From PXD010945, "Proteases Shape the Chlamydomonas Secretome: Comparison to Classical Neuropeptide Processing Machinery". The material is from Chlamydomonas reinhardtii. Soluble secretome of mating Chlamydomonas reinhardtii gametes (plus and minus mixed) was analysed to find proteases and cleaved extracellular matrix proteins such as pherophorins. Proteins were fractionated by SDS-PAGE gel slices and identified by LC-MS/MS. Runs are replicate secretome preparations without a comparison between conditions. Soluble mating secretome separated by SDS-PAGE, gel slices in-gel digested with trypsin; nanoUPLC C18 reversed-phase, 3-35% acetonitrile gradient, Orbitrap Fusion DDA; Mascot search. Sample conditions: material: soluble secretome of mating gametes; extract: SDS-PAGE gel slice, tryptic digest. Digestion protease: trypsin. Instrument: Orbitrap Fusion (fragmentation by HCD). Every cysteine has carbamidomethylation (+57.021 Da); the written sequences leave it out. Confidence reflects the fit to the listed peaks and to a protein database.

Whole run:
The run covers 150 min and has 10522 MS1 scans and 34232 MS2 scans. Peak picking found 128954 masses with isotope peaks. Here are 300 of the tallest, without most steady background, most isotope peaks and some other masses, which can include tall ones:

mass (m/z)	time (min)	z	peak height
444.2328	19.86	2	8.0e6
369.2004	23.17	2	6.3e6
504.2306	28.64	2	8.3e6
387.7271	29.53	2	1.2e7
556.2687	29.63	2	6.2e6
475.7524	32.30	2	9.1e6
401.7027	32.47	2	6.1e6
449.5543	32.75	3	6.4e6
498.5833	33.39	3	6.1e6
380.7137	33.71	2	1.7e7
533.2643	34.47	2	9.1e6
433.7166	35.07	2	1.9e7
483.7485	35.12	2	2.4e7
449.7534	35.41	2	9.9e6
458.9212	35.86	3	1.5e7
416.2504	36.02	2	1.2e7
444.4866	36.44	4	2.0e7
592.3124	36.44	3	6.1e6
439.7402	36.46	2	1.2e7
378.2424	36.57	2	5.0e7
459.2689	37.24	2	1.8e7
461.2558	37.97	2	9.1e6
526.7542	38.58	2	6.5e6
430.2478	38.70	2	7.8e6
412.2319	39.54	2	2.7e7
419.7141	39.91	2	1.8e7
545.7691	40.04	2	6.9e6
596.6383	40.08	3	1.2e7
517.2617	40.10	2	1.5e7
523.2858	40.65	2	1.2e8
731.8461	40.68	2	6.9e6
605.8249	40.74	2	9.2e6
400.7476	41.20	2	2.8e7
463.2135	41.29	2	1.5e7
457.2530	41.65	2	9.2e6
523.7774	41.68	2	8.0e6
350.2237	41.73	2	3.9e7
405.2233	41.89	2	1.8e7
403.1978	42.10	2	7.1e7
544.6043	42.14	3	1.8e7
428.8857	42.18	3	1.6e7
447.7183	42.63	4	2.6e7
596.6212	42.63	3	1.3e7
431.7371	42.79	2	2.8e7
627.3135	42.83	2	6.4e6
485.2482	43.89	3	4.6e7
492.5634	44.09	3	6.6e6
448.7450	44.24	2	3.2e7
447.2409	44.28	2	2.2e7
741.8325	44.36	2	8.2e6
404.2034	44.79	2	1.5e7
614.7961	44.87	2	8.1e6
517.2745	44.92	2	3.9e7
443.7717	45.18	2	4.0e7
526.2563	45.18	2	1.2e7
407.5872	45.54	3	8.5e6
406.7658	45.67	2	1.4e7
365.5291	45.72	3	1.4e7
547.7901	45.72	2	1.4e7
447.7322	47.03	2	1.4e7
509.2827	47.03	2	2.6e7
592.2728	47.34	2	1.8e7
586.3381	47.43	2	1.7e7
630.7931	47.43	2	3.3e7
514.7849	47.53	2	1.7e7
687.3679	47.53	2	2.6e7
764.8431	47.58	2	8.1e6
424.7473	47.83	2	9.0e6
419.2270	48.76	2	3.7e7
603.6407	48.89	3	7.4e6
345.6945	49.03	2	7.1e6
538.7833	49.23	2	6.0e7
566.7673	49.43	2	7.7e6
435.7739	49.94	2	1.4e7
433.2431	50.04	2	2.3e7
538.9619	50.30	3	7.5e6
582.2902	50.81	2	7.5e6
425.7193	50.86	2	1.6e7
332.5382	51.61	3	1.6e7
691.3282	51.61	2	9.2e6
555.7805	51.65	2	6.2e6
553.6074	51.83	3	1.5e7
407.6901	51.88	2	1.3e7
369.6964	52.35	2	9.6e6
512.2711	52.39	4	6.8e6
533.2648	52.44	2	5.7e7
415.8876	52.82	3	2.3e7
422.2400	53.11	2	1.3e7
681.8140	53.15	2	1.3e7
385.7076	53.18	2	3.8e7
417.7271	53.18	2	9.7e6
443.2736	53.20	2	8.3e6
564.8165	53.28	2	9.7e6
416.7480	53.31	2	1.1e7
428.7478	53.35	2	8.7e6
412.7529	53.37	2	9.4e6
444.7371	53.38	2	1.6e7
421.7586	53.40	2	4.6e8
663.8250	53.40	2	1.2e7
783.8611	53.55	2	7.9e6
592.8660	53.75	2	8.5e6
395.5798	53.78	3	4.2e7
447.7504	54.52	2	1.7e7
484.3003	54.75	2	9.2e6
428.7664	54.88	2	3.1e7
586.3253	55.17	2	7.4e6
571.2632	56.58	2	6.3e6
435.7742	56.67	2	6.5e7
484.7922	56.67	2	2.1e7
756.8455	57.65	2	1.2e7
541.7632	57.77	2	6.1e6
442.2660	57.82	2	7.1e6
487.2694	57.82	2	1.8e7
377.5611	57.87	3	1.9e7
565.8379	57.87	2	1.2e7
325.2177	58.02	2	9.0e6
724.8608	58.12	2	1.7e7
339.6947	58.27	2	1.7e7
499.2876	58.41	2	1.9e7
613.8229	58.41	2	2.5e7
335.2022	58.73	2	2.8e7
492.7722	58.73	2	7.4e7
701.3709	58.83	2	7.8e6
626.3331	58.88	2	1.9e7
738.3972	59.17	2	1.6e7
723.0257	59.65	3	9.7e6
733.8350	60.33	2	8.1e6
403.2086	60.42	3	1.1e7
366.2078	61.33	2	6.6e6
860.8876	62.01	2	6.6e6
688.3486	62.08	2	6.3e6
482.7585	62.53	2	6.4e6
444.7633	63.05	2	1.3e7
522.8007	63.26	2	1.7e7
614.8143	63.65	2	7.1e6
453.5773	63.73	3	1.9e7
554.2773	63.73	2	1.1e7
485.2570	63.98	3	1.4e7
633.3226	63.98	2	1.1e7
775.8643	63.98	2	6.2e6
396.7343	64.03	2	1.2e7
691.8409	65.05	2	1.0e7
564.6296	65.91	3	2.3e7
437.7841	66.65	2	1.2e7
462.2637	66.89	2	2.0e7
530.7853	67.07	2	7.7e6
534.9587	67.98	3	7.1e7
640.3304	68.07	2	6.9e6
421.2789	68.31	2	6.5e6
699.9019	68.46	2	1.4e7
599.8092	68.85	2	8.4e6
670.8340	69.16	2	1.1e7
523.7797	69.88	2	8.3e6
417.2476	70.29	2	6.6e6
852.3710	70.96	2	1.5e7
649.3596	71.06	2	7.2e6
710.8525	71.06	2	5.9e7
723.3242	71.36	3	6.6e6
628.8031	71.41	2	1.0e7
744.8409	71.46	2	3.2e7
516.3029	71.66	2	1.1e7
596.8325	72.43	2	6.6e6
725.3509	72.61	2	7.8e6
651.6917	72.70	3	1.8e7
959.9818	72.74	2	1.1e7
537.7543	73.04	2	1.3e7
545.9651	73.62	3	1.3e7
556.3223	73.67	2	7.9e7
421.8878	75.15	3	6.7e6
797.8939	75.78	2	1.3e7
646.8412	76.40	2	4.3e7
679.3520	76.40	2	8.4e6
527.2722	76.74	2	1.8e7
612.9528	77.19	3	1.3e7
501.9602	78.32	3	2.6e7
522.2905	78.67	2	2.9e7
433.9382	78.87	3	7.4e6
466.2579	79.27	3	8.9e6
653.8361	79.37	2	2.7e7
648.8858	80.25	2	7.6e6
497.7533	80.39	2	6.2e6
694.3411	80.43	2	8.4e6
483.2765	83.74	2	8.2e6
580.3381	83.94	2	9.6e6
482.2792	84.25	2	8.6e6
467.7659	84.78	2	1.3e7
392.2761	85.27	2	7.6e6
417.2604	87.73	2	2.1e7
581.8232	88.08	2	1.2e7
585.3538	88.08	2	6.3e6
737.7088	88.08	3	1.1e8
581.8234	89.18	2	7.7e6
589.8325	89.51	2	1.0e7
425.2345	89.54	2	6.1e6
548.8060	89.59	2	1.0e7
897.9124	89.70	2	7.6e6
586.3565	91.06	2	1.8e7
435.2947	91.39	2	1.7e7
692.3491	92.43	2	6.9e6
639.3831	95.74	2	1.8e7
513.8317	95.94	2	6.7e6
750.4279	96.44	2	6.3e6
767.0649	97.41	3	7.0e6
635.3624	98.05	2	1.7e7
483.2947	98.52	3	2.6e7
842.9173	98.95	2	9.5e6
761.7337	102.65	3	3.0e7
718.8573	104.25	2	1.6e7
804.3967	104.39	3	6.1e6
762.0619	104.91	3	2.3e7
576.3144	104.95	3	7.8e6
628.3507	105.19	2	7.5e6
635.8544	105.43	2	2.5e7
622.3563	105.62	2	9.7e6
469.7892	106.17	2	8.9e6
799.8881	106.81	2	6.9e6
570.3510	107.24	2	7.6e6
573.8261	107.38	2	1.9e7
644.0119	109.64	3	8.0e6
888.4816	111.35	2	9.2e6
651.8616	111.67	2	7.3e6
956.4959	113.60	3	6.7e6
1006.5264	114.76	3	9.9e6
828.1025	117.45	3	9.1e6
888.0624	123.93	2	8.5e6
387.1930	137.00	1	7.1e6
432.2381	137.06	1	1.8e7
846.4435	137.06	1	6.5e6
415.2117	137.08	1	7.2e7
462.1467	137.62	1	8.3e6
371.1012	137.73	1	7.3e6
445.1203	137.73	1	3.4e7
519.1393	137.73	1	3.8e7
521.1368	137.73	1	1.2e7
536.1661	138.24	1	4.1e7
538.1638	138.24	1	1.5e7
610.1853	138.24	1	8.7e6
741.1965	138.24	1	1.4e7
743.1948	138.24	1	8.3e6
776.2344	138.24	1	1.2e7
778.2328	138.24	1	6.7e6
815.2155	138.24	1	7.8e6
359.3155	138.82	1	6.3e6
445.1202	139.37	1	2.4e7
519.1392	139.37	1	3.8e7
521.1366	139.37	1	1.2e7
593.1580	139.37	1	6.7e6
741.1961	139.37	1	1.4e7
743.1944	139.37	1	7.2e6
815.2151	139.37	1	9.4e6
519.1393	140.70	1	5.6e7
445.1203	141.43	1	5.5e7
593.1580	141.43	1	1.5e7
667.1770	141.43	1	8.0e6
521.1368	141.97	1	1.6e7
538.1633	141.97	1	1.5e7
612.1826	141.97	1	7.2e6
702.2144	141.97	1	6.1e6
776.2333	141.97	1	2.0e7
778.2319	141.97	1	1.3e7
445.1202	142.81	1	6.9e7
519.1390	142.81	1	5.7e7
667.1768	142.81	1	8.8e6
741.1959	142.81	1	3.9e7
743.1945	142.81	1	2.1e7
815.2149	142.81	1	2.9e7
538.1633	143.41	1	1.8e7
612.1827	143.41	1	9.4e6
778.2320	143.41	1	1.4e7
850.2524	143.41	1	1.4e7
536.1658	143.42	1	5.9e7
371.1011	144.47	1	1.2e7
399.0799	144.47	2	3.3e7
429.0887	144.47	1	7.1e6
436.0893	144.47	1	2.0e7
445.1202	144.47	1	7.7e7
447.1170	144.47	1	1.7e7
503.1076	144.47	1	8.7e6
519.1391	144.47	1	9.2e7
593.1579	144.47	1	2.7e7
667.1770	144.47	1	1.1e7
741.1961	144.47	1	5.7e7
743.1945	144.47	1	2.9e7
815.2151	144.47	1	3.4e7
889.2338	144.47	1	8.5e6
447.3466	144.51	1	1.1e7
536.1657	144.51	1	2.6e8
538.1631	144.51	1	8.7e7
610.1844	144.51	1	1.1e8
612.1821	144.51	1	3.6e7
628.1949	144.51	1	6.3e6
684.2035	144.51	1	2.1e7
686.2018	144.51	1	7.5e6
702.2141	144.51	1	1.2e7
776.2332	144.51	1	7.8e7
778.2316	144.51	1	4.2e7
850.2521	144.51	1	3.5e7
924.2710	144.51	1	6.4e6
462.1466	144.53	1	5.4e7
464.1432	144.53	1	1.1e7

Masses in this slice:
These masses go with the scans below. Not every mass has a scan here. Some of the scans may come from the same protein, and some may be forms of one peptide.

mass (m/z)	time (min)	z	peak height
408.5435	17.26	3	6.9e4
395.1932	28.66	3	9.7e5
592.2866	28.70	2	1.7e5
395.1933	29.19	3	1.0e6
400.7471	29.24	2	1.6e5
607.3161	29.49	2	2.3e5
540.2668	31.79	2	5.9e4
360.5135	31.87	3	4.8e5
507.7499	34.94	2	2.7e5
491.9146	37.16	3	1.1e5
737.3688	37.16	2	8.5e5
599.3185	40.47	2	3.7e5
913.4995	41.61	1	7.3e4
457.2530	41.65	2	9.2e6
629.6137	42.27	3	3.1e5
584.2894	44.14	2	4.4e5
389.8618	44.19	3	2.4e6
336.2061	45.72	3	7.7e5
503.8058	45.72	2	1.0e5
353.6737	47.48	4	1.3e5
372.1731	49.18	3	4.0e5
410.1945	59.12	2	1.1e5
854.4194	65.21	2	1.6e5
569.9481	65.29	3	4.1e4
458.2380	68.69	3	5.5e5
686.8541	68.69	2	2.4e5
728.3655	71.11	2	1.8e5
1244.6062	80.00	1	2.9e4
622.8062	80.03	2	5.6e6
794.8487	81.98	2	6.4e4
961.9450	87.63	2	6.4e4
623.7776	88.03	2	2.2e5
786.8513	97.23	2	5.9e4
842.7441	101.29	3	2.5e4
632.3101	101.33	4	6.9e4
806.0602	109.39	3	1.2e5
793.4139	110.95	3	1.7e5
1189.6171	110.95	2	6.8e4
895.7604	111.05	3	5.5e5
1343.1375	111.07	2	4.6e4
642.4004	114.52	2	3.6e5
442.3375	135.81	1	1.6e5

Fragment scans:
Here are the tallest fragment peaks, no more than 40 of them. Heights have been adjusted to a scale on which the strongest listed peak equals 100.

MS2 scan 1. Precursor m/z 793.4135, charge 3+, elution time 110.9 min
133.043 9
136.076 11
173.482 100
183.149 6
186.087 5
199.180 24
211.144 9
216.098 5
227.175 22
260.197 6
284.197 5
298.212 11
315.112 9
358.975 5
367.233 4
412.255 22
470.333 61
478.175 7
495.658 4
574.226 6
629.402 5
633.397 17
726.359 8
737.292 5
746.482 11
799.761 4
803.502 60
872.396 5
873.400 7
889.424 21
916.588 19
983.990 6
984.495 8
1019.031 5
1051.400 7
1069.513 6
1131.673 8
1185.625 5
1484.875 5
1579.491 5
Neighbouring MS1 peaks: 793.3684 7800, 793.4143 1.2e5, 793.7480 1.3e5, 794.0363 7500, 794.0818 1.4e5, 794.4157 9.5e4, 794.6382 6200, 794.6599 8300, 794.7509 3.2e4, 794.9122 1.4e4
First choice: LLANPGCYPTCSQLGLYPLLK
Probability: 99%
From: Probable N-acetyl-gamma-glutamyl-phosphate reductase, chloroplastic (CHLRE_03g146187v5, A8J2X6)
Ions assigned:
* 133.043 = C(cam) immonium
* 136.076 = Y immonium
* 183.149 = int. PL-CO
* 186.087 = int. AN
* 199.180 = a2
* 211.144 = int. PL
* 216.098 = int. SQ
* 227.175 = b2
* 260.197 = y2
* 284.197 = int. LGL
* 298.212 = b3
* 315.112 = int. PGC
* 412.255 = b4
* 470.333 = y4
* 478.175 = int. PGCY
* 574.226 = int. PTCSQ
* 633.397 = y5
* 726.359 = b7
* 746.482 = y6
* 803.502 = y7
* 872.396 = b8-NH3
* 889.424 = b8
* 916.588 = y8
* 983.990 = y17²⁺
* 984.495 = y17²⁺ isotope
* 1069.513 = b10-H2O
* 1131.673 = y10

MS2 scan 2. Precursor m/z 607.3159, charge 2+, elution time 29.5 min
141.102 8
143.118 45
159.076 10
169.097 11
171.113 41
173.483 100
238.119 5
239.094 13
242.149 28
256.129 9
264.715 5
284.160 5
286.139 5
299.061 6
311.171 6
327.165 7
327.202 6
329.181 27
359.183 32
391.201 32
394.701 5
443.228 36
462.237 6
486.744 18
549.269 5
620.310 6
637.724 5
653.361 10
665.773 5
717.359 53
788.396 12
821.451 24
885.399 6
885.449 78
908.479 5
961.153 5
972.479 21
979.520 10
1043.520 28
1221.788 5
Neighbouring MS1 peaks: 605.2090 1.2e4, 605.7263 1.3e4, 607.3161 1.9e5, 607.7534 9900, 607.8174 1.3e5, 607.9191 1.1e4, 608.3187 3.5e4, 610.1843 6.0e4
First choice: AVASPAPASAPM[+15.9949]K
Probability: 98%
From: Probable N-acetyl-gamma-glutamyl-phosphate reductase, chloroplastic (CHLRE_03g146187v5, A8J2X6)
Ions assigned:
* 141.102 = int. PA-CO
* 143.118 = a2
* 159.076 = int. AS
* 169.097 = int. PA
* 171.113 = b2
* 238.119 = int. ASP-H2O
* 242.149 = b3
* 256.129 = int. ASP
* 311.171 = b4-H2O
* 327.165 = int. ASPA
* 327.202 = y3-CH4SO
* 329.181 = b4
* 359.183 = y7²⁺
* 391.201 = y3
* 394.701 = y8²⁺
* 443.228 = y9²⁺
* 462.237 = y4
* 486.744 = y10²⁺
* 549.269 = y5
* 620.310 = y6
* 653.361 = y7-CH4SO
* 717.359 = y7
* 788.396 = y8
* 821.451 = y9-CH4SO
* 885.449 = y9
* 908.479 = y10-CH4SO
* 972.479 = y10
* 979.520 = y11-CH4SO
* 1043.520 = y11

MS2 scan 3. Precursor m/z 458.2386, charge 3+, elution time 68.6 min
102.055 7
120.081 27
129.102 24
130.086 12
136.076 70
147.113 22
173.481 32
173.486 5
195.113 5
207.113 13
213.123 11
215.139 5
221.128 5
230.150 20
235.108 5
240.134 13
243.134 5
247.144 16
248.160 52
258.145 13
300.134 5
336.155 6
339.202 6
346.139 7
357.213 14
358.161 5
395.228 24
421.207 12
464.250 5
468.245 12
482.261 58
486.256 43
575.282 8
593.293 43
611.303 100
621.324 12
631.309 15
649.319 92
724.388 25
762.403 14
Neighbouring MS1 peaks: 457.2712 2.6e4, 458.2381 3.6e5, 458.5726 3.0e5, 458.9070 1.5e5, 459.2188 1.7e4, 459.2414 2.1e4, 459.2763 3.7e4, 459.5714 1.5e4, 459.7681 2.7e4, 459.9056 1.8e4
First choice: KEVEYLESFTK
Probability: 98%
From: fructose-bisphosphatase (CHLRE_12g510650v5, A8IKQ0)
Ions assigned:
* 102.055 = E immonium
* 120.081 = F immonium
* 129.102 = y1-H2O
* 130.086 = y1-NH3
* 136.076 = Y immonium
* 147.113 = y1
* 207.113 = int. SF-CO
* 215.139 = int. LE-CO
* 230.150 = a2
* 235.108 = int. SF
* 240.134 = b2-H2O
* 243.134 = int. LE
* 248.160 = y2
* 258.145 = b2
* 336.155 = int. SFT
* 339.202 = b3-H2O
* 357.213 = b3
* 358.161 = int. EVE
* 395.228 = y3
* 464.250 = y4-H2O
* 468.245 = b4-H2O
* 482.261 = y4
* 486.256 = b4
* 593.293 = y5-H2O
* 611.303 = y5
* 621.324 = a5
* 631.309 = b5-H2O
* 649.319 = b5
* 724.388 = y6
* 762.403 = b6

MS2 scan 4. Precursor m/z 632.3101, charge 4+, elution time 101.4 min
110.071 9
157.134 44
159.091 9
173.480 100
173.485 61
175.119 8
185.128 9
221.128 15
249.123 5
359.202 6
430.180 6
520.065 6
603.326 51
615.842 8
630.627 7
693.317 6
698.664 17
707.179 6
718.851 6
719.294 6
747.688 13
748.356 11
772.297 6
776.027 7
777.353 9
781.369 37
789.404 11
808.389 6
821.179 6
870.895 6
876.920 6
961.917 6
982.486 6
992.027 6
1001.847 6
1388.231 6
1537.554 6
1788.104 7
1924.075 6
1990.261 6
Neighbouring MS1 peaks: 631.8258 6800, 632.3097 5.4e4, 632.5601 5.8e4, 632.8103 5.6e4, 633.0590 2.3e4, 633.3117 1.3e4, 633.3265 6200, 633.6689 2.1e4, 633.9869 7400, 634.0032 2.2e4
First choice: AITFIDNHDTGSTLNHWPFPSR
Probability: 90%
From: Alpha-amylase (CHLRE_08g362450v5, A0A2K3DGK5)
Ions assigned:
* 110.071 = H immonium
* 157.134 = a2
* 159.091 = W immonium
* 175.119 = y1
* 185.128 = b2
* 359.202 = y3
* 603.326 = y5
* 698.664 = y18³⁺
* 747.688 = y19³⁺
* 781.369 = y20³⁺
* 789.404 = y6

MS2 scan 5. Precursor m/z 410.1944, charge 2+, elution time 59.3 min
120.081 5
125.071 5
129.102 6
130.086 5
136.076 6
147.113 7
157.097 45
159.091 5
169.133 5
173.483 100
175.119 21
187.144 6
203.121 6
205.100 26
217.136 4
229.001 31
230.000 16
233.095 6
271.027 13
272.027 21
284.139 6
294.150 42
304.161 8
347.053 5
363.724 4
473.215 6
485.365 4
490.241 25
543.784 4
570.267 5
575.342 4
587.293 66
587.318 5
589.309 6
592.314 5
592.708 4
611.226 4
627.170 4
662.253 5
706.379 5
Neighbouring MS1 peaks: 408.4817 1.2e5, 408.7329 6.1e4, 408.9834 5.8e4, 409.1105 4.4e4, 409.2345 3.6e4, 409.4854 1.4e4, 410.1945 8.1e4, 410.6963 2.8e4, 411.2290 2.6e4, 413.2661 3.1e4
First choice: unidentified

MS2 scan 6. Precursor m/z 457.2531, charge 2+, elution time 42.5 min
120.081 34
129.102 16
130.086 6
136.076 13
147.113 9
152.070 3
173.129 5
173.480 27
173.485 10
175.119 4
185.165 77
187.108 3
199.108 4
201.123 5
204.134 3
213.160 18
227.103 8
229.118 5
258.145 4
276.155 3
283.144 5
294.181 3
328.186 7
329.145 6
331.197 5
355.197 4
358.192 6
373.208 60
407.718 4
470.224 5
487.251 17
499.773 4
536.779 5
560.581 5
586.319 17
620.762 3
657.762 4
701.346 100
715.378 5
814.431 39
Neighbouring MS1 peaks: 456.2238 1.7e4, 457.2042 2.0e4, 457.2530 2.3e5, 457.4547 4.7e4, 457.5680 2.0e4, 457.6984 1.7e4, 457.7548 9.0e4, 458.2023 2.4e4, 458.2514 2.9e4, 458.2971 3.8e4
First choice: VLDVNPEK
Probability: 99%
From: fructose-bisphosphatase (CHLRE_12g510650v5, A8IKQ0)
Ions assigned:
* 129.102 = y1-H2O
* 130.086 = y1-NH3
* 147.113 = y1
* 185.165 = a2
* 199.108 = int. PE-CO
* 201.123 = int. LD-CO
* 213.160 = b2
* 227.103 = int. PE
* 229.118 = int. LD
* 258.145 = y2-H2O
* 276.155 = y2
* 328.186 = b3
* 329.145 = int. DVN
* 355.197 = y3-H2O
* 373.208 = y3
* 407.718 = y7²⁺
* 470.224 = y4-NH3
* 487.251 = y4
* 586.319 = y5
* 701.346 = y6
* 814.431 = y7

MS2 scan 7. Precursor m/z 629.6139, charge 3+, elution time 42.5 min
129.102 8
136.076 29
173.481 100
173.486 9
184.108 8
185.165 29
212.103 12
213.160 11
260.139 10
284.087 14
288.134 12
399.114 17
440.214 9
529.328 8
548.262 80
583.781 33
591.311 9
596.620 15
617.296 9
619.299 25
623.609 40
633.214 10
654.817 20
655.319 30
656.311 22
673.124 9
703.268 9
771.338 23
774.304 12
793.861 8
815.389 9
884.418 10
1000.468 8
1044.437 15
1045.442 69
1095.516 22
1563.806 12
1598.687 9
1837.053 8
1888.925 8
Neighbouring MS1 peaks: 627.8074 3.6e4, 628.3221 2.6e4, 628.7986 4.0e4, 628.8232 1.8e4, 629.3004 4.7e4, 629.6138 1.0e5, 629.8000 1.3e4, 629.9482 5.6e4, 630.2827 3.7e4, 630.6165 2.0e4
First choice: QGDDYAAAPNIDHSQER
Probability: 99%
From: Alpha-amylase (CHLRE_08g362450v5, A0A2K3DGK5)
Ions assigned:
* 136.076 = Y immonium
* 184.108 = int. PN-CO
* 212.103 = int. PN
* 284.087 = b3-NH3
* 399.114 = b4-NH3
* 440.214 = int. PNID
* 548.262 = y9²⁺
* 583.781 = y10²⁺
* 619.299 = y11²⁺
* 623.609 = precursor-H2O³⁺
* 633.214 = b6-NH3
* 654.817 = y12²⁺
* 655.319 = y12²⁺ isotope
* 656.311 = y5
* 703.268 = b7-H2O
* 771.338 = y6
* 774.304 = b8-H2O
* 793.861 = y14²⁺
* 884.418 = y7
* 1095.516 = y9

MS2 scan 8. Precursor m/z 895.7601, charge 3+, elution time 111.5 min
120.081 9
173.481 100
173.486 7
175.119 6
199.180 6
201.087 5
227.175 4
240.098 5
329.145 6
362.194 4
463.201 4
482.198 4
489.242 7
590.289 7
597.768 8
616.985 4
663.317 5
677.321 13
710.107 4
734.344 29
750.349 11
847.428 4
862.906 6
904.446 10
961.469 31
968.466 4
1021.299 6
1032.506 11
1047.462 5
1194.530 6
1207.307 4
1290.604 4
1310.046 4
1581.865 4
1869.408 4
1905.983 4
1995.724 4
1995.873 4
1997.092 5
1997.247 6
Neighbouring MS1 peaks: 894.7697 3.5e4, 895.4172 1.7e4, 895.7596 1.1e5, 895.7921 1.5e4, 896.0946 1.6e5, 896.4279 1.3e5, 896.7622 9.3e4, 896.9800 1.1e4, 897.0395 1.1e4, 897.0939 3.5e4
First choice: LLYECAPMSFIAEQAGGLGSTGQER
Probability: 90%
From: fructose-bisphosphatase (CHLRE_12g510650v5, A8IKQ0)
Ions assigned:
* 120.081 = F immonium
* 175.119 = y1
* 199.180 = a2
* 201.087 = int. AE
* 227.175 = b2
* 329.145 = int. AEQ
* 463.201 = int. PMSF
* 489.242 = y4
* 590.289 = y5
* 677.321 = y6
* 734.344 = y7
* 750.349 = b6
* 847.428 = y8
* 904.446 = y9
* 961.469 = y10
* 968.466 = y19²⁺
* 1032.506 = y11
* 1047.462 = b9-H2O
* 1194.530 = b10-H2O

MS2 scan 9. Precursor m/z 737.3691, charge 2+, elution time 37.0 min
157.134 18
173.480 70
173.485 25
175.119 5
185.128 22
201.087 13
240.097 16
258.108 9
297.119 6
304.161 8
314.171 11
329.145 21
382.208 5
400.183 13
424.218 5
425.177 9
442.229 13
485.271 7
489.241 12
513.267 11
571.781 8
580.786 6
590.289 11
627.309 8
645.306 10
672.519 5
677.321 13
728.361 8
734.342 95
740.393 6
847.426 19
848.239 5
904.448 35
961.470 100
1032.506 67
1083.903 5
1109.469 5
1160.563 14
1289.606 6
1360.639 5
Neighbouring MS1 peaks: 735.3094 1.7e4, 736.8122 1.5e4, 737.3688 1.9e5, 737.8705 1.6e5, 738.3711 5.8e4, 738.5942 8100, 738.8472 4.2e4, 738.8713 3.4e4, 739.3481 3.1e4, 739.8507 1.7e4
Against scan 8, this peptide measures about 1211.53 Da lighter. Recurring here: that scan's y4, y5, y6, y7, y8, y9, y10 and y11.
First choice: IAEQAGGLGSTGQER
Probability: 99%
From: fructose-bisphosphatase (CHLRE_12g510650v5, A8IKQ0)
Ions assigned:
* 157.134 = a2
* 175.119 = y1
* 185.128 = b2
* 201.087 = int. AE
* 240.097 = int. EQ-H2O
* 258.108 = int. EQ
* 304.161 = y2
* 314.171 = b3
* 329.145 = int. AEQ
* 400.183 = int. AEQA
* 424.218 = y8²⁺
* 442.229 = b4
* 485.271 = a5
* 489.241 = y4
* 513.267 = b5
* 571.781 = y12-H2O²⁺
* 580.786 = y12²⁺
* 590.289 = y5
* 627.309 = b7
* 645.306 = y13²⁺
* 677.321 = y6
* 728.361 = precursor-H2O²⁺
* 734.342 = y7
* 740.393 = b8
* 847.426 = y8
* 904.448 = y9
* 961.470 = y10
* 1032.506 = y11
* 1160.563 = y12
* 1289.606 = y13
* 1360.639 = y14

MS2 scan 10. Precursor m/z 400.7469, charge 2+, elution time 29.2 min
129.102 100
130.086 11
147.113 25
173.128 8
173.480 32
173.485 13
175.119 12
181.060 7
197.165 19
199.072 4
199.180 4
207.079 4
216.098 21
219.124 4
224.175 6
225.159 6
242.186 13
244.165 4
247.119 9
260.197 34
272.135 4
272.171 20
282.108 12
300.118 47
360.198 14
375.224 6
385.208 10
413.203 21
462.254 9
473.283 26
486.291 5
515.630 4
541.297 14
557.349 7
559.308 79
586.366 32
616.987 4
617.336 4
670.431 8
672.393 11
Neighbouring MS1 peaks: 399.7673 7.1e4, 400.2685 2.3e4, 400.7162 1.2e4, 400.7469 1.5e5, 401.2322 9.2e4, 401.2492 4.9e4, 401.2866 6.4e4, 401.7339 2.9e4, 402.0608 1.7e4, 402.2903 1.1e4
First choice: KLPSDLK
Probability: 99%
From: Probable N-acetyl-gamma-glutamyl-phosphate reductase, chloroplastic (CHLRE_03g146187v5, A8J2X6)
Ions assigned:
* 129.102 = y1-H2O
* 130.086 = y1-NH3
* 147.113 = y1
* 224.175 = b2-H2O
* 225.159 = b2-NH3
* 242.186 = b2
* 260.197 = y2
* 282.108 = int. PSD-H2O
* 300.118 = int. PSD
* 375.224 = y3
* 413.203 = int. LPSD
* 462.254 = y4
* 541.297 = b5
* 559.308 = y5
* 672.393 = y6

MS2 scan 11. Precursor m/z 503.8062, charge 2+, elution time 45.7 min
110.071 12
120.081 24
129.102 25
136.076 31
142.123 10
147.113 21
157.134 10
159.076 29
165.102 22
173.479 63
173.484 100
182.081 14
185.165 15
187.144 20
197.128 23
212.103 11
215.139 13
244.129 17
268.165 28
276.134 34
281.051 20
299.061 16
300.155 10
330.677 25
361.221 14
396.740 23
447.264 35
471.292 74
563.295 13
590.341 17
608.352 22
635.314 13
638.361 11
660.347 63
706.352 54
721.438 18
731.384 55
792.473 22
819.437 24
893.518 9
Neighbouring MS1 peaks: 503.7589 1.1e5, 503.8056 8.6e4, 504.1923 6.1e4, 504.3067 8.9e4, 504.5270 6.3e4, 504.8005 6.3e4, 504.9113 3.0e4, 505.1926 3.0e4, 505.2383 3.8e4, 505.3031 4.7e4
First choice: LTALHPNIK
Probability: 99%
From: Probable N-acetyl-gamma-glutamyl-phosphate reductase, chloroplastic (CHLRE_03g146187v5, A8J2X6)
Ions assigned:
* 110.071 = H immonium
* 129.102 = y1-H2O
* 147.113 = y1
* 187.144 = a2
* 197.128 = b2-H2O
* 215.139 = b2
* 268.165 = b3-H2O
* 361.221 = y6²⁺
* 396.740 = y7²⁺
* 447.264 = y8²⁺
* 471.292 = y4
* 608.352 = y5
* 721.438 = y6
* 792.473 = y7
* 893.518 = y8

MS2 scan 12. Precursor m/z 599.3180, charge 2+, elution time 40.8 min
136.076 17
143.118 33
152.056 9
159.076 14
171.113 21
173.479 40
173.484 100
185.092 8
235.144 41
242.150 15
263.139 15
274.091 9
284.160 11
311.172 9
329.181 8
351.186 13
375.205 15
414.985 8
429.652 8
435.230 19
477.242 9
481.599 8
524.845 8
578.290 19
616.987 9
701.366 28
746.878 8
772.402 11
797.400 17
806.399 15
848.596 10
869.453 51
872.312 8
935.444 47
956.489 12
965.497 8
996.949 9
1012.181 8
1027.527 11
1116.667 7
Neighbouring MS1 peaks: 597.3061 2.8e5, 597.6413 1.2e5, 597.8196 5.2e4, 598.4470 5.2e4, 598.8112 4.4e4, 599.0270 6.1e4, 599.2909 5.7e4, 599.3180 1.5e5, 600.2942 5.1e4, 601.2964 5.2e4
Against scan 2, the neutral mass is about 16.00 Da lighter. Recurring here: that scan's b2, b3 and b4. Shifted by that mass, divided by the ion's charge: scan 2's y3 to 375.205, y7 to 701.366, y7²⁺ to 351.186, y8 to 772.402, y9 to 869.453.
First choice: AVASPAPASAPMK
Probability: 99%
From: Probable N-acetyl-gamma-glutamyl-phosphate reductase, chloroplastic (CHLRE_03g146187v5, A8J2X6)
Ions assigned:
* 143.118 = a2
* 171.113 = b2
* 242.150 = b3
* 311.172 = b4-H2O
* 329.181 = b4
* 351.186 = y7²⁺
* 375.205 = y3
* 435.230 = y9²⁺
* 701.366 = y7
* 772.402 = y8
* 869.453 = y9
* 956.489 = y10
* 1027.527 = y11

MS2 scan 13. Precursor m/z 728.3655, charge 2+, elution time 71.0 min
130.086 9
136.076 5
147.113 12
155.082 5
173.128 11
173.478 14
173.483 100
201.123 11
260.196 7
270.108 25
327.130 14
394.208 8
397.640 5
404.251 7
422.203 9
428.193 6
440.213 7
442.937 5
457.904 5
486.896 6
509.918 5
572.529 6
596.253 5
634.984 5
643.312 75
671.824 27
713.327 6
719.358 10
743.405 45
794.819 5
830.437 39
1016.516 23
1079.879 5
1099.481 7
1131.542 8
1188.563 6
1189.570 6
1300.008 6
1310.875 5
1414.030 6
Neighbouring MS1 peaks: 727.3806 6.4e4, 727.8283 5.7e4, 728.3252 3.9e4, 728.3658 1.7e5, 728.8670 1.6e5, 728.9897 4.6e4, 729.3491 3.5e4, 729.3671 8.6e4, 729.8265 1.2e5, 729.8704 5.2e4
First choice: LGPGDWSPNQSGIK
Probability: 99%
From: Alpha-amylase (CHLRE_08g362450v5, A0A2K3DGK5)
Ions assigned:
* 130.086 = y1-NH3
* 147.113 = y1
* 155.082 = int. GP
* 260.196 = y2
* 270.108 = int. PGD
* 327.130 = int. GPGD
* 404.251 = y4
* 422.203 = b5-H2O
* 440.213 = b5
* 643.312 = y12²⁺
* 671.824 = y13²⁺
* 713.327 = b7
* 719.358 = precursor-H2O²⁺
* 743.405 = y7
* 830.437 = y8
* 1016.516 = y9
* 1131.542 = y10
* 1188.563 = y11
* 1189.570 = y11 isotope

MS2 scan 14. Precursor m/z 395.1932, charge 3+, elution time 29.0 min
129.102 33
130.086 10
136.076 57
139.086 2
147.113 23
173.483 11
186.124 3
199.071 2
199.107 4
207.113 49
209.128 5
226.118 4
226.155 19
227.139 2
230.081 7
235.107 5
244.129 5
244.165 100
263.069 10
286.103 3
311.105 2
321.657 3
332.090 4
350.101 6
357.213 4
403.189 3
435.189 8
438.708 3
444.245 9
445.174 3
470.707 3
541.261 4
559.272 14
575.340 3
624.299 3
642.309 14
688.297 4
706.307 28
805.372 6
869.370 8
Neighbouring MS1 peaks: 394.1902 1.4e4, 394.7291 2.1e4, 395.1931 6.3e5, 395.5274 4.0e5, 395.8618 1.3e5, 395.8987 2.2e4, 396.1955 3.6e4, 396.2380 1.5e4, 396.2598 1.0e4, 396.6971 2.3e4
First choice: AYM[+15.9949]DSLKDPK
Probability: 90%
From: fructose-bisphosphatase (CHLRE_12g510650v5, A8IKQ0)
Ions assigned:
* 129.102 = y1-H2O
* 130.086 = y1-NH3
* 136.076 = Y immonium
* 147.113 = y1
* 207.113 = a2
* 226.155 = y2-H2O
* 227.139 = y2-NH3
* 235.107 = b2
* 244.129 = int. KD
* 244.165 = y2
* 263.069 = int. M[+15.9949]D
* 311.105 = int. YM[+15.9949]
* 332.090 = int. M[+15.9949]DS-H2O
* 350.101 = int. M[+15.9949]DS
* 357.213 = int. LKD
* 444.245 = int. DSLK
* 470.707 = b8²⁺

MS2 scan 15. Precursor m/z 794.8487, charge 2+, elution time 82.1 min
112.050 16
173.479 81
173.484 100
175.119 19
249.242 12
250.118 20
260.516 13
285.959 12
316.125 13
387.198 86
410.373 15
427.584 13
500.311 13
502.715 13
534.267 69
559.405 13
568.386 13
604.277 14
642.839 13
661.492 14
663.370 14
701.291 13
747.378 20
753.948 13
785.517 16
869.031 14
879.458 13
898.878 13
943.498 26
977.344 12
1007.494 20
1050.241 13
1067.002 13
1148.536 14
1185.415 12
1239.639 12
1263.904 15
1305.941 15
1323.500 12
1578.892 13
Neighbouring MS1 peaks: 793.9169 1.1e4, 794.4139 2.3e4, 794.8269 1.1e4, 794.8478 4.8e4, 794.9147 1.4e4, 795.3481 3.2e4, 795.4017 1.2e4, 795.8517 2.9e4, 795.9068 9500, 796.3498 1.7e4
First choice: GSNYCLM[+15.9949]NVFPDR
Probability: 90%
From: Probable N-acetyl-gamma-glutamyl-phosphate reductase, chloroplastic (CHLRE_03g146187v5, A8J2X6)
Ions assigned:
* 175.119 = y1
* 387.198 = y3
* 534.267 = y4
* 747.378 = y6
* 943.498 = y8-CH4SO
* 1007.494 = y8

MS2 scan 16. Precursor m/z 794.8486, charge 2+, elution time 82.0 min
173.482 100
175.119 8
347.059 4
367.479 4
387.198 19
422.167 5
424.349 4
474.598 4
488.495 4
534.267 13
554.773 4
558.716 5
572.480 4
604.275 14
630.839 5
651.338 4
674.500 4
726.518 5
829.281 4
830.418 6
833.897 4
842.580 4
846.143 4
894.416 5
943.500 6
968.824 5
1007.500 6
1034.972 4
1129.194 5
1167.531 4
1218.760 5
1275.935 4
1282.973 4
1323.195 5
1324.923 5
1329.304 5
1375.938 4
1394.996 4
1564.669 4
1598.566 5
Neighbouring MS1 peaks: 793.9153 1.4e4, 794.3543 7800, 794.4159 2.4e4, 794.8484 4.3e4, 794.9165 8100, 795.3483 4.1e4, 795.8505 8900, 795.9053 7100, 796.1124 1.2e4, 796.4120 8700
The same precursor as scan 15 and at about the same time. Recurring here: that scan's y1, y3, y4 and y8.
First choice: GSNYCLM[+15.9949]NVFPDR
Probability: 99%
From: Probable N-acetyl-gamma-glutamyl-phosphate reductase, chloroplastic (CHLRE_03g146187v5, A8J2X6)
Ions assigned:
* 175.119 = y1
* 387.198 = y3
* 422.167 = b4
* 534.267 = y4
* 830.418 = y7-CH4SO
* 894.416 = y7
* 943.500 = y8-CH4SO
* 1007.500 = y8
* 1167.531 = y9

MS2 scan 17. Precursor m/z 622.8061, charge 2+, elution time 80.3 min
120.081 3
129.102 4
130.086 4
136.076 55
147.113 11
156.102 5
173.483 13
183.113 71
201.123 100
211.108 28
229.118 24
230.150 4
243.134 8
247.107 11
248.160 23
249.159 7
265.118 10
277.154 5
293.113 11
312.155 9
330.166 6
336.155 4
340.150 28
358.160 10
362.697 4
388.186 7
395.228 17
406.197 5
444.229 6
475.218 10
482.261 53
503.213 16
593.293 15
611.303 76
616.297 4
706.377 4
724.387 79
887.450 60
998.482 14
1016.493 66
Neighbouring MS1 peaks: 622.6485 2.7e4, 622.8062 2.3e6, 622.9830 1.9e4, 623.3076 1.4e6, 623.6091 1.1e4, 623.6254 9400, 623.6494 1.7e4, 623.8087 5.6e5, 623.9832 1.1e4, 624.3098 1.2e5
Against scan 3, this peptide measures about 128.10 Da lighter. Shared peaks include that scan's y1, y2, y3, y4, y5 and y6. Moved by the same mass: scan 3's b3 to 229.118 (b2 here), b4 to 358.160 (b3 here).
First choice: EVEYLESFTK
Probability: 99%
From: fructose-bisphosphatase (CHLRE_12g510650v5, A8IKQ0)
Ions assigned:
* 120.081 = F immonium
* 129.102 = y1-H2O
* 130.086 = y1-NH3
* 136.076 = Y immonium
* 147.113 = y1
* 201.123 = a2
* 211.108 = b2-H2O
* 229.118 = b2
* 230.150 = y2-H2O
* 243.134 = int. LE
* 248.160 = y2
* 249.159 = int. YL-CO
* 265.118 = int. EY-CO
* 277.154 = int. YL
* 293.113 = int. EY
* 330.166 = a3
* 336.155 = int. SFT
* 340.150 = b3-H2O
* 358.160 = b3
* 362.697 = y6²⁺
* 388.186 = int. EYL-H2O
* 395.228 = y3
* 406.197 = int. EYL
* 444.229 = y7²⁺
* 482.261 = y4
* 503.213 = b4-H2O
* 593.293 = y5-H2O
* 611.303 = y5
* 616.297 = b5-H2O
* 706.377 = y6-H2O
* 724.387 = y6
* 887.450 = y7
* 998.482 = y8-H2O
* 1016.493 = y8

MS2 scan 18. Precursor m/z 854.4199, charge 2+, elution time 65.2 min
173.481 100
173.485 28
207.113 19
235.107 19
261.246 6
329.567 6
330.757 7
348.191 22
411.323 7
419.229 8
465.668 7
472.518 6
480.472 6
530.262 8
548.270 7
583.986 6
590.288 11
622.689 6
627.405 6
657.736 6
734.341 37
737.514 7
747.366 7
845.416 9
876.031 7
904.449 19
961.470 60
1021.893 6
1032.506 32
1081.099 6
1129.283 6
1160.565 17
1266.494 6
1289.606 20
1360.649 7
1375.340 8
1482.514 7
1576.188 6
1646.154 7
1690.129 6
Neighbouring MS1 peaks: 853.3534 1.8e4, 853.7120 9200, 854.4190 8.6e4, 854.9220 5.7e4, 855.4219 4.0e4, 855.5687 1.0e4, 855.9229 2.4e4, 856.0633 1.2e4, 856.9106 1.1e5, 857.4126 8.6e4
Against scan 9, the neutral mass is about 234.10 Da heavier. Recurring here: scan 9's y5, y7, y9, y10, y11, y12, y13 and y14. Moved by the same mass: scan 9's b2 to 419.229 (b4 here), b3 to 548.270 (b5 here), b5 to 747.366 (b7 here).
First choice: SFIAEQAGGLGSTGQER
Probability: 99%
From: fructose-bisphosphatase (CHLRE_12g510650v5, A8IKQ0)
Ions assigned:
* 207.113 = a2
* 235.107 = b2
* 348.191 = b3
* 419.229 = b4
* 530.262 = b5-H2O
* 548.270 = b5
* 590.288 = y5
* 734.341 = y7
* 747.366 = b7
* 845.416 = precursor-H2O²⁺
* 904.449 = y9
* 961.470 = y10
* 1032.506 = y11
* 1160.565 = y12
* 1289.606 = y13
* 1360.649 = y14

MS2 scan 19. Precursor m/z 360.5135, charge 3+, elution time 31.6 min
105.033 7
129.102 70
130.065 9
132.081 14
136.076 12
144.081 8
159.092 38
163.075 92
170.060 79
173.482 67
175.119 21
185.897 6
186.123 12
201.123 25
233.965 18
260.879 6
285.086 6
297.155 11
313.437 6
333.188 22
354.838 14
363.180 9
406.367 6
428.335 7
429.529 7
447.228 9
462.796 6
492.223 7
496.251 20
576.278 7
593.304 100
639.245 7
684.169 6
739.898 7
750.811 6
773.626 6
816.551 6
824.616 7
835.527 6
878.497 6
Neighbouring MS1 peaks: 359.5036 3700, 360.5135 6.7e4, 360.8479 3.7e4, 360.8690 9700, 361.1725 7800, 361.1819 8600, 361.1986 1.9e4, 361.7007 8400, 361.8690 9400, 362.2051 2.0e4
First choice: WDGKPYSAR
Probability: 99%
From: fructose-bisphosphatase (CHLRE_12g510650v5, A8IKQ0)
Ions assigned:
* 136.076 = Y immonium
* 159.092 = W immonium
* 175.119 = y1
* 297.155 = y5²⁺
* 333.188 = y3
* 354.838 = precursor-NH3³⁺
* 447.228 = y8²⁺
* 496.251 = y4
* 576.278 = y5-NH3
* 593.304 = y5

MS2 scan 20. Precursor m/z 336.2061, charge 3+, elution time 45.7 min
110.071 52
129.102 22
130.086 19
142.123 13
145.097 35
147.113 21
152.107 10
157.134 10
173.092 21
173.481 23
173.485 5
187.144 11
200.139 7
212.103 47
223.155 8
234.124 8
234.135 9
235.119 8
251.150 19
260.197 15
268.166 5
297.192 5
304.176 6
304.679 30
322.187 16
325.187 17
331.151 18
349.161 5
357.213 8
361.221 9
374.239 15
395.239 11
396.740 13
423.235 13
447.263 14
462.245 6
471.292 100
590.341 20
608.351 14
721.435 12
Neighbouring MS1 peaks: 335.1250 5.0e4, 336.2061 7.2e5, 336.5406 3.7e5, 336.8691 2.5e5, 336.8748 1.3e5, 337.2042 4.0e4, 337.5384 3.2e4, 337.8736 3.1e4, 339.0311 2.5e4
The same neutral mass as scan 11, in a different charge state and at about the same time. The peaks in common include scan 11's y1, y4, y5, y6, y6²⁺, y7²⁺ and y8²⁺.
First choice: LTALHPNIK
Probability: 99%
From: Probable N-acetyl-gamma-glutamyl-phosphate reductase, chloroplastic (CHLRE_03g146187v5, A8J2X6)
Ions assigned:
* 110.071 = H immonium
* 129.102 = y1-H2O
* 130.086 = y1-NH3
* 145.097 = int. TA-CO
* 147.113 = y1
* 173.092 = int. TA
* 187.144 = a2
* 212.103 = int. PN
* 223.155 = int. LH-CO
* 235.119 = int. HP
* 251.150 = int. LH
* 260.197 = y2
* 268.166 = b3-H2O
* 304.679 = y5²⁺
* 322.187 = int. ALH
* 325.187 = int. PNI
* 349.161 = int. HPN
* 357.213 = y3-NH3
* 361.221 = y6²⁺
* 374.239 = y3
* 396.740 = y7²⁺
* 423.235 = int. TALH
* 447.263 = y8²⁺
* 462.245 = int. LHPN
* 471.292 = y4
* 608.351 = y5
* 721.435 = y6

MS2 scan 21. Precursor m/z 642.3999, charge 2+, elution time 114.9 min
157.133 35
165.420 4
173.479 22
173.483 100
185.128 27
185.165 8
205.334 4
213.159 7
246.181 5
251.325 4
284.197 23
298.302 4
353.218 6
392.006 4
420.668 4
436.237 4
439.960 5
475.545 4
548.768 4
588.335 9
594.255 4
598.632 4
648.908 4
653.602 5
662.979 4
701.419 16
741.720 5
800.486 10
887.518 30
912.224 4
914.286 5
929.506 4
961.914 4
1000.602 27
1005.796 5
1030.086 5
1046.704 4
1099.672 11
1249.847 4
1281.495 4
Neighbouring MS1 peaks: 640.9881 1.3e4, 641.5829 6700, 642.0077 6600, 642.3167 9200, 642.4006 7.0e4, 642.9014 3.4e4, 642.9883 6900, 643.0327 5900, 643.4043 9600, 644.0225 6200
First choice: AIVISVIDNLVK
Probability: 99%
From: Probable N-acetyl-gamma-glutamyl-phosphate reductase, chloroplastic (CHLRE_03g146187v5, A8J2X6)
Ions assigned:
* 157.133 = a2
* 185.128 = b2
* 185.165 = int. IV-CO
* 213.159 = int. IV
* 246.181 = y2
* 284.197 = b3
* 588.335 = y5
* 701.419 = y6
* 800.486 = y7
* 887.518 = y8
* 1000.602 = y9
* 1099.672 = y10

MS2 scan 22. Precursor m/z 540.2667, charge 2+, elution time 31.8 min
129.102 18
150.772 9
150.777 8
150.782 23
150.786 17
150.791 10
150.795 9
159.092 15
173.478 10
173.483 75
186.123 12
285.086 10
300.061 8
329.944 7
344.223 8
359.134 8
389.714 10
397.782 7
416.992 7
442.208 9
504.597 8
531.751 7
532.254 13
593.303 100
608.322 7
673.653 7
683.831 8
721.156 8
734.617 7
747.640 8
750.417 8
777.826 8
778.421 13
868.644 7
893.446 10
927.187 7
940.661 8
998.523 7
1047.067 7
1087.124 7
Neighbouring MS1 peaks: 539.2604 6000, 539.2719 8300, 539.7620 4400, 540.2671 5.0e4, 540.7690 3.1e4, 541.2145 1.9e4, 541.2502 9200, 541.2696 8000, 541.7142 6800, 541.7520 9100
First choice: WDGKPYSAR
Probability: 99%
From: fructose-bisphosphatase (CHLRE_12g510650v5, A8IKQ0)
Ions assigned:
* 159.092 = W immonium
* 359.134 = b3
* 389.714 = y7²⁺
* 531.751 = precursor-NH3²⁺
* 593.303 = y5
* 778.421 = y7
* 893.446 = y8

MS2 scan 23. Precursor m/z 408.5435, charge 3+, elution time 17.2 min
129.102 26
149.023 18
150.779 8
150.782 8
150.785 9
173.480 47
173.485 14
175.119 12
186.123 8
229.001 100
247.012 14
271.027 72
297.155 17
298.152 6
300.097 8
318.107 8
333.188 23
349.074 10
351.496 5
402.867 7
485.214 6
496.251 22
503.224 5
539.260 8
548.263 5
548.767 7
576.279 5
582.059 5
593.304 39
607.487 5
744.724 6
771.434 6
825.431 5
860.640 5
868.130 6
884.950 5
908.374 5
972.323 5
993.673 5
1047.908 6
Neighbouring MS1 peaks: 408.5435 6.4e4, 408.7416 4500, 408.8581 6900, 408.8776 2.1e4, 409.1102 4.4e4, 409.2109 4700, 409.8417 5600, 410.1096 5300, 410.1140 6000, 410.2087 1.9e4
Against scan 19, the neutral mass is about 144.09 Da heavier. Shared peaks include that scan's y1, y3, y4, y5 and y5²⁺.
First choice: KW[+15.9949]DGKPYSAR
Probability: 65%
From: fructose-bisphosphatase (CHLRE_12g510650v5, A8IKQ0), if the peptide is right
Ions assigned:
* 175.119 = y1
* 297.155 = y5²⁺
* 333.188 = y3
* 402.867 = precursor-NH3³⁺
* 485.214 = b4-H2O
* 496.251 = y4
* 503.224 = b4
* 539.260 = y9-H2O²⁺
* 548.263 = y9²⁺
* 548.767 = y9²⁺ isotope
* 576.279 = y5-NH3
* 593.304 = y5

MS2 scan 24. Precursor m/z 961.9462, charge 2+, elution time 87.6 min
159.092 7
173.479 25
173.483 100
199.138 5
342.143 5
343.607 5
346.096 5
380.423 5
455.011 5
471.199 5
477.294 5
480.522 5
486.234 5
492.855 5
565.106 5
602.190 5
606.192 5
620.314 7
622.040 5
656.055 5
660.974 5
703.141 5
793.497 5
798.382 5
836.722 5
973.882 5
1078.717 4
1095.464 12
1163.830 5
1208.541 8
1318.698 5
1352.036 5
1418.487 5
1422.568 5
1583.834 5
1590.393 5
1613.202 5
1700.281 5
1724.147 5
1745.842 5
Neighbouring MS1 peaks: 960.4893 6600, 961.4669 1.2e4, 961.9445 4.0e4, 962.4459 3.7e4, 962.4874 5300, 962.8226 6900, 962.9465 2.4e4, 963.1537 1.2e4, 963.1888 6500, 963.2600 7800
First choice: LAWDASAICSNNPSFGGR
Probability: 60%
From: Alpha-amylase (CHLRE_08g362450v5, A0A2K3DGK5), if the peptide is right
Ions assigned:
* 159.092 = W immonium
* 486.234 = b4
* 620.314 = y6
* 1095.464 = y10
* 1208.541 = y11

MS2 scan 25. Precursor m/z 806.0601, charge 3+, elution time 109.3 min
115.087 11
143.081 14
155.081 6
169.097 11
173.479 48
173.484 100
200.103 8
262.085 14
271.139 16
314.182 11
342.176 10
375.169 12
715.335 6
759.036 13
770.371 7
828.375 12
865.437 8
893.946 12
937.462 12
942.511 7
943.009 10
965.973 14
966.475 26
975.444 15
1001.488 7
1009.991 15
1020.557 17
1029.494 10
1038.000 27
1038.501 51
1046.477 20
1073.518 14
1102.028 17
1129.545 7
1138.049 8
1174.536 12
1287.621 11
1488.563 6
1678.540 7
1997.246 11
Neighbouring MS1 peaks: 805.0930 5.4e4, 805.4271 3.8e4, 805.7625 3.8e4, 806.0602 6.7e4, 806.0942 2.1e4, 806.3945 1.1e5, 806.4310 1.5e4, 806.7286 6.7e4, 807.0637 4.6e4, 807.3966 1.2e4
First choice: AAAGAGSGSGSEILLQAFNWESHR
Probability: 99%
From: Alpha-amylase (CHLRE_08g362450v5, A0A2K3DGK5)
Ions assigned:
* 115.087 = a2
* 143.081 = b2
* 200.103 = int. AAG
* 271.139 = b4
* 314.182 = a5
* 342.176 = b5
* 828.375 = y6
* 865.437 = y14²⁺
* 893.946 = y15²⁺
* 937.462 = y16²⁺
* 965.973 = y17²⁺
* 966.475 = y17²⁺ isotope
* 975.444 = y7
* 1029.494 = y19-NH3²⁺
* 1038.000 = y19²⁺
* 1038.501 = y19²⁺ isotope
* 1046.477 = y8
* 1073.518 = y20²⁺
* 1102.028 = y21²⁺
* 1129.545 = b14
* 1174.536 = y9
* 1287.621 = y10

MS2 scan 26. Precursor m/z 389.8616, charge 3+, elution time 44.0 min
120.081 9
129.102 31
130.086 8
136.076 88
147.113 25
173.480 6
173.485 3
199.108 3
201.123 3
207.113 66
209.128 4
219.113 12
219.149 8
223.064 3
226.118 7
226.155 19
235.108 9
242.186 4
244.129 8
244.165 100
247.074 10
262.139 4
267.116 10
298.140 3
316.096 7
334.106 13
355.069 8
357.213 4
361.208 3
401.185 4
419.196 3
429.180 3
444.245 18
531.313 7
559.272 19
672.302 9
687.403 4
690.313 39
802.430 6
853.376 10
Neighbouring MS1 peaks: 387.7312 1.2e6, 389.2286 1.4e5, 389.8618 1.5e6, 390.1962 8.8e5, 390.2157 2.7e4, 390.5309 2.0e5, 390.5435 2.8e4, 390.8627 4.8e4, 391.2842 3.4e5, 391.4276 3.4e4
Relative to scan 14, the neutral mass is about 15.99 Da lighter. Shared peaks include scan 14's b2, y1 and y2.
First choice: AYMDSLKDPK
Probability: 99%
From: fructose-bisphosphatase (CHLRE_12g510650v5, A8IKQ0)
Ions assigned:
* 129.102 = y1-H2O
* 130.086 = y1-NH3
* 136.076 = Y immonium
* 147.113 = y1
* 201.123 = int. SL
* 207.113 = a2
* 226.155 = y2-H2O
* 235.108 = b2
* 242.186 = int. LK
* 244.129 = int. KD
* 244.165 = y2
* 247.074 = int. MD
* 316.096 = int. MDS-H2O
* 334.106 = int. MDS
* 357.213 = int. LKD
* 444.245 = int. DSLK
* 687.403 = y6
* 802.430 = y7

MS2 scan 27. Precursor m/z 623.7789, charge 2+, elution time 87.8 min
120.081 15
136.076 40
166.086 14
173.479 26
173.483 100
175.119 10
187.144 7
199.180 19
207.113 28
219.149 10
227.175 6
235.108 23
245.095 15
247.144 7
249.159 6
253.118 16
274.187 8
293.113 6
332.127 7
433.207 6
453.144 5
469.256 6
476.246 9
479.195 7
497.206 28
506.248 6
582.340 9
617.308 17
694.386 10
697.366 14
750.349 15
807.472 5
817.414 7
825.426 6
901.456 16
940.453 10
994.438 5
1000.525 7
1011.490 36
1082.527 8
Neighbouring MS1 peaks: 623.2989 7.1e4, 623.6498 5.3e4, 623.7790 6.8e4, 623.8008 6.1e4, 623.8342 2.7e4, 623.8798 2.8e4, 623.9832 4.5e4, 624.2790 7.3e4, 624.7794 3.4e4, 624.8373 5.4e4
First choice: LLYECAPM[+15.9949]SF
Probability: 70%
From: fructose-bisphosphatase (CHLRE_12g510650v5, A8IKQ0), if the peptide is right
Ions assigned:
* 120.081 = F immonium
* 136.076 = Y immonium
* 166.086 = y1
* 199.180 = a2
* 227.175 = b2
* 235.108 = y2-H2O
* 253.118 = y2
* 332.127 = int. PM[+15.9949]S
* 433.207 = y4-CH4SO
* 453.144 = int. YEC
* 479.195 = y4-H2O
* 497.206 = y4
* 750.349 = b6
* 994.438 = b8

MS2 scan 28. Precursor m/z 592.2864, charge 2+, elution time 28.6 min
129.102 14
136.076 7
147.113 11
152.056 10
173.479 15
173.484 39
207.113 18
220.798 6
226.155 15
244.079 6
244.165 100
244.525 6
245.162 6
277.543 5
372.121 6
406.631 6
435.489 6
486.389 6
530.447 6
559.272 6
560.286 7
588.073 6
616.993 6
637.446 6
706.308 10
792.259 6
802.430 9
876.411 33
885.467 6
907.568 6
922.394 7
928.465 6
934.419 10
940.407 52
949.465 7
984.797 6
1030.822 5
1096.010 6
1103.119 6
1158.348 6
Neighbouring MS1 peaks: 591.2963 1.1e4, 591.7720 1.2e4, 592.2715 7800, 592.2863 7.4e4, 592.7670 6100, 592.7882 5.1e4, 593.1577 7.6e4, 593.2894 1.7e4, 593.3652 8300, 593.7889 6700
Relative to scan 26, this peptide measures about 16.00 Da heavier. The peaks in common include that scan's y1, y2 and y7.
First choice: AYM[+15.9949]DSLKDPK
Probability: 90%
From: fructose-bisphosphatase (CHLRE_12g510650v5, A8IKQ0)
Ions assigned:
* 129.102 = y1-H2O
* 136.076 = Y immonium
* 147.113 = y1
* 207.113 = a2
* 226.155 = y2-H2O
* 244.165 = y2
* 560.286 = precursor-CH4SO²⁺
* 802.430 = y7
* 876.411 = b8-CH4SO
* 885.467 = y8-CH4SO
* 922.394 = b8-H2O
* 940.407 = b8
* 949.465 = y8

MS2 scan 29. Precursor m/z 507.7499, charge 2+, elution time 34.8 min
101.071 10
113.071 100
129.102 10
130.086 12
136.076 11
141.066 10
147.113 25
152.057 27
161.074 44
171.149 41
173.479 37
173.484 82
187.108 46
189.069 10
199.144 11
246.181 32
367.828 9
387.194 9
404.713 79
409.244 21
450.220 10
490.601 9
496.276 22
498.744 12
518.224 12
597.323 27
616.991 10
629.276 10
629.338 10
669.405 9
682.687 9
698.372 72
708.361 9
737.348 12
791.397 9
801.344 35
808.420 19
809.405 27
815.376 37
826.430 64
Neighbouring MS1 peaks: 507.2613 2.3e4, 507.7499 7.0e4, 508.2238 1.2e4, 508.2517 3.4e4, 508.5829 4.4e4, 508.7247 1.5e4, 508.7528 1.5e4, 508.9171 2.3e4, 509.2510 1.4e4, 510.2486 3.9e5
First choice: GMQTTSYVK
Probability: 99%
From: Probable N-acetyl-gamma-glutamyl-phosphate reductase, chloroplastic (CHLRE_03g146187v5, A8J2X6)
Ions assigned:
* 101.071 = Q immonium
* 129.102 = y1-H2O
* 130.086 = y1-NH3
* 136.076 = Y immonium
* 147.113 = y1
* 161.074 = a2
* 189.069 = b2
* 246.181 = y2
* 404.713 = y7-H2O²⁺
* 409.244 = y3
* 496.276 = y4
* 498.744 = precursor-H2O²⁺
* 597.323 = y5
* 698.372 = y6
* 808.420 = y7-H2O
* 809.405 = y7-NH3
* 826.430 = y7

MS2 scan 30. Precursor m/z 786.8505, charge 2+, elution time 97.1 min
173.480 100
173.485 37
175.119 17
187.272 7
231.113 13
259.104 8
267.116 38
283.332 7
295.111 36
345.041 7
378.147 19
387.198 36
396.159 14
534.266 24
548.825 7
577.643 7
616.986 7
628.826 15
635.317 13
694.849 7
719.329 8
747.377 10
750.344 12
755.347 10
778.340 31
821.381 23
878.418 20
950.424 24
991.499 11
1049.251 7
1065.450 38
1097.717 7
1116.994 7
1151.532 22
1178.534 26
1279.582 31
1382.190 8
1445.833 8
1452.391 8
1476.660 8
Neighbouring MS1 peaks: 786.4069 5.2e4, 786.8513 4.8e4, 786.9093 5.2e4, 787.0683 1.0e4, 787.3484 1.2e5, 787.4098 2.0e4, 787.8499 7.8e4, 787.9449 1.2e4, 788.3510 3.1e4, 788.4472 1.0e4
Compared with scan 16, this peptide measures about 16.00 Da lighter. Shared peaks include that scan's y1, y3 and y4. Moved by the same mass: that scan's y7 to 878.418, y8 to 991.499, y9 to 1151.532.
First choice: GSNYCLMNVFPDR
Probability: 99%
From: Probable N-acetyl-gamma-glutamyl-phosphate reductase, chloroplastic (CHLRE_03g146187v5, A8J2X6)
Ions assigned:
* 175.119 = y1
* 259.104 = b3
* 387.198 = y3
* 534.266 = y4
* 747.377 = y6
* 778.340 = precursor-NH3²⁺
* 878.418 = y7
* 991.499 = y8
* 1151.532 = y9
Probable co-eluting peptide: M[+15.9949]FTLDEADEMLSR [z=2] - b2 295.111, b3 396.159, y5 635.317, y6 750.344, y7 821.381, y8 950.424, y9 1065.450, y10 1178.534, y11 1279.582

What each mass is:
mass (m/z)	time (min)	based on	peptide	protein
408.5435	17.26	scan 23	KW[+15.9949]DGKPYSAR (uncertain)	fructose-bisphosphatase (A8IKQ0), if the peptide is right
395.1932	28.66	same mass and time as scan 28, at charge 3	AYM[+15.9949]DSLKDPK	fructose-bisphosphatase (A8IKQ0)
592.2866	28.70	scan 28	AYM[+15.9949]DSLKDPK	fructose-bisphosphatase (A8IKQ0)
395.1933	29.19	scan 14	AYM[+15.9949]DSLKDPK	fructose-bisphosphatase (A8IKQ0)
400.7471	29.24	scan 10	KLPSDLK	Probable N-acetyl-gamma-glutamyl-phosphate reductase, chloroplastic (A8J2X6)
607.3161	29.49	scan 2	AVASPAPASAPM[+15.9949]K	Probable N-acetyl-gamma-glutamyl-phosphate reductase, chloroplastic (A8J2X6)
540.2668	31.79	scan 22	WDGKPYSAR	fructose-bisphosphatase (A8IKQ0)
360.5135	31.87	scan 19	WDGKPYSAR	fructose-bisphosphatase (A8IKQ0)
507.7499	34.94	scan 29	GMQTTSYVK	Probable N-acetyl-gamma-glutamyl-phosphate reductase, chloroplastic (A8J2X6)
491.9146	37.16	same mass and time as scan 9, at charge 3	IAEQAGGLGSTGQER	fructose-bisphosphatase (A8IKQ0)
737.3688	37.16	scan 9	IAEQAGGLGSTGQER	fructose-bisphosphatase (A8IKQ0)
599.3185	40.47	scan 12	AVASPAPASAPMK	Probable N-acetyl-gamma-glutamyl-phosphate reductase, chloroplastic (A8J2X6)
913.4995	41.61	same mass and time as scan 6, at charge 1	VLDVNPEK	fructose-bisphosphatase (A8IKQ0)
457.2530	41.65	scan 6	VLDVNPEK	fructose-bisphosphatase (A8IKQ0)
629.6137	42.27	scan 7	QGDDYAAAPNIDHSQER	Alpha-amylase (A0A2K3DGK5)
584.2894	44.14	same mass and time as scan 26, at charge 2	AYMDSLKDPK	fructose-bisphosphatase (A8IKQ0)
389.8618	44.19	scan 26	AYMDSLKDPK	fructose-bisphosphatase (A8IKQ0)
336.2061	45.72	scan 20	LTALHPNIK	Probable N-acetyl-gamma-glutamyl-phosphate reductase, chloroplastic (A8J2X6)
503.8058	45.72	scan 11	LTALHPNIK	Probable N-acetyl-gamma-glutamyl-phosphate reductase, chloroplastic (A8J2X6)
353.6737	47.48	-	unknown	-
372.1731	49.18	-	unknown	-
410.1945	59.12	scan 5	unknown	-
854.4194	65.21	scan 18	SFIAEQAGGLGSTGQER	fructose-bisphosphatase (A8IKQ0)
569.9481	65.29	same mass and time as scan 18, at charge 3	SFIAEQAGGLGSTGQER	fructose-bisphosphatase (A8IKQ0)
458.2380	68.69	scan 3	KEVEYLESFTK	fructose-bisphosphatase (A8IKQ0)
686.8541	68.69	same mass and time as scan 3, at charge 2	KEVEYLESFTK	fructose-bisphosphatase (A8IKQ0)
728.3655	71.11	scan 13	LGPGDWSPNQSGIK	Alpha-amylase (A0A2K3DGK5)
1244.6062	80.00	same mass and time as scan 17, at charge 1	EVEYLESFTK	fructose-bisphosphatase (A8IKQ0)
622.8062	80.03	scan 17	EVEYLESFTK	fructose-bisphosphatase (A8IKQ0)
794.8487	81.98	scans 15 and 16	GSNYCLM[+15.9949]NVFPDR	Probable N-acetyl-gamma-glutamyl-phosphate reductase, chloroplastic (A8J2X6)
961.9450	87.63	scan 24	LAWDASAICSNNPSFGGR (uncertain)	Alpha-amylase (A0A2K3DGK5), if the peptide is right
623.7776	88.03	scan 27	LLYECAPM[+15.9949]SF (uncertain)	fructose-bisphosphatase (A8IKQ0), if the peptide is right
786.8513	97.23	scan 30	GSNYCLMNVFPDR	Probable N-acetyl-gamma-glutamyl-phosphate reductase, chloroplastic (A8J2X6)
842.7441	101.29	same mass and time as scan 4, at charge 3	AITFIDNHDTGSTLNHWPFPSR	Alpha-amylase (A0A2K3DGK5)
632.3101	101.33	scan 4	AITFIDNHDTGSTLNHWPFPSR	Alpha-amylase (A0A2K3DGK5)
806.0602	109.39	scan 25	AAAGAGSGSGSEILLQAFNWESHR	Alpha-amylase (A0A2K3DGK5)
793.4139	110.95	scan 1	LLANPGCYPTCSQLGLYPLLK	Probable N-acetyl-gamma-glutamyl-phosphate reductase, chloroplastic (A8J2X6)
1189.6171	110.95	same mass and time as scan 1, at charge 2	LLANPGCYPTCSQLGLYPLLK	Probable N-acetyl-gamma-glutamyl-phosphate reductase, chloroplastic (A8J2X6)
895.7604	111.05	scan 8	LLYECAPMSFIAEQAGGLGSTGQER	fructose-bisphosphatase (A8IKQ0)
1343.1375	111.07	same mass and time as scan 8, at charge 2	LLYECAPMSFIAEQAGGLGSTGQER	fructose-bisphosphatase (A8IKQ0)
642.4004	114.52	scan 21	AIVISVIDNLVK	Probable N-acetyl-gamma-glutamyl-phosphate reductase, chloroplastic (A8J2X6)
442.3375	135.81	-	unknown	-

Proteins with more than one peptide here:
- Scans 1, 2, 10, 11, 12, 15, 16, 20, 21, 29 and 30: 7 peptides of Probable N-acetyl-gamma-glutamyl-phosphate reductase, chloroplastic (CHLRE_03g146187v5, A8J2X6). These scans cover residues 24-36, 58-66, 125-131, 181-201, 278-286, 326-338 and 343-354 of its 383 residues.
- Scans 3, 6, 8, 9, 14, 17, 18, 19, 22, 26 and 28: 8 peptides of fructose-bisphosphatase (CHLRE_12g510650v5, A8IKQ0). These scans cover residues 305-314, 316-324, 358-390 and 403-413 of its 415 residues. Scans 23 and 27 may belong here too.
- Scans 4, 7, 13 and 25: 4 peptides of Alpha-amylase (CHLRE_08g362450v5, A0A2K3DGK5). These scans cover residues 296-319, 436-452, 576-597 and 671-684 of its 706 residues. Scan 24 may belong here too.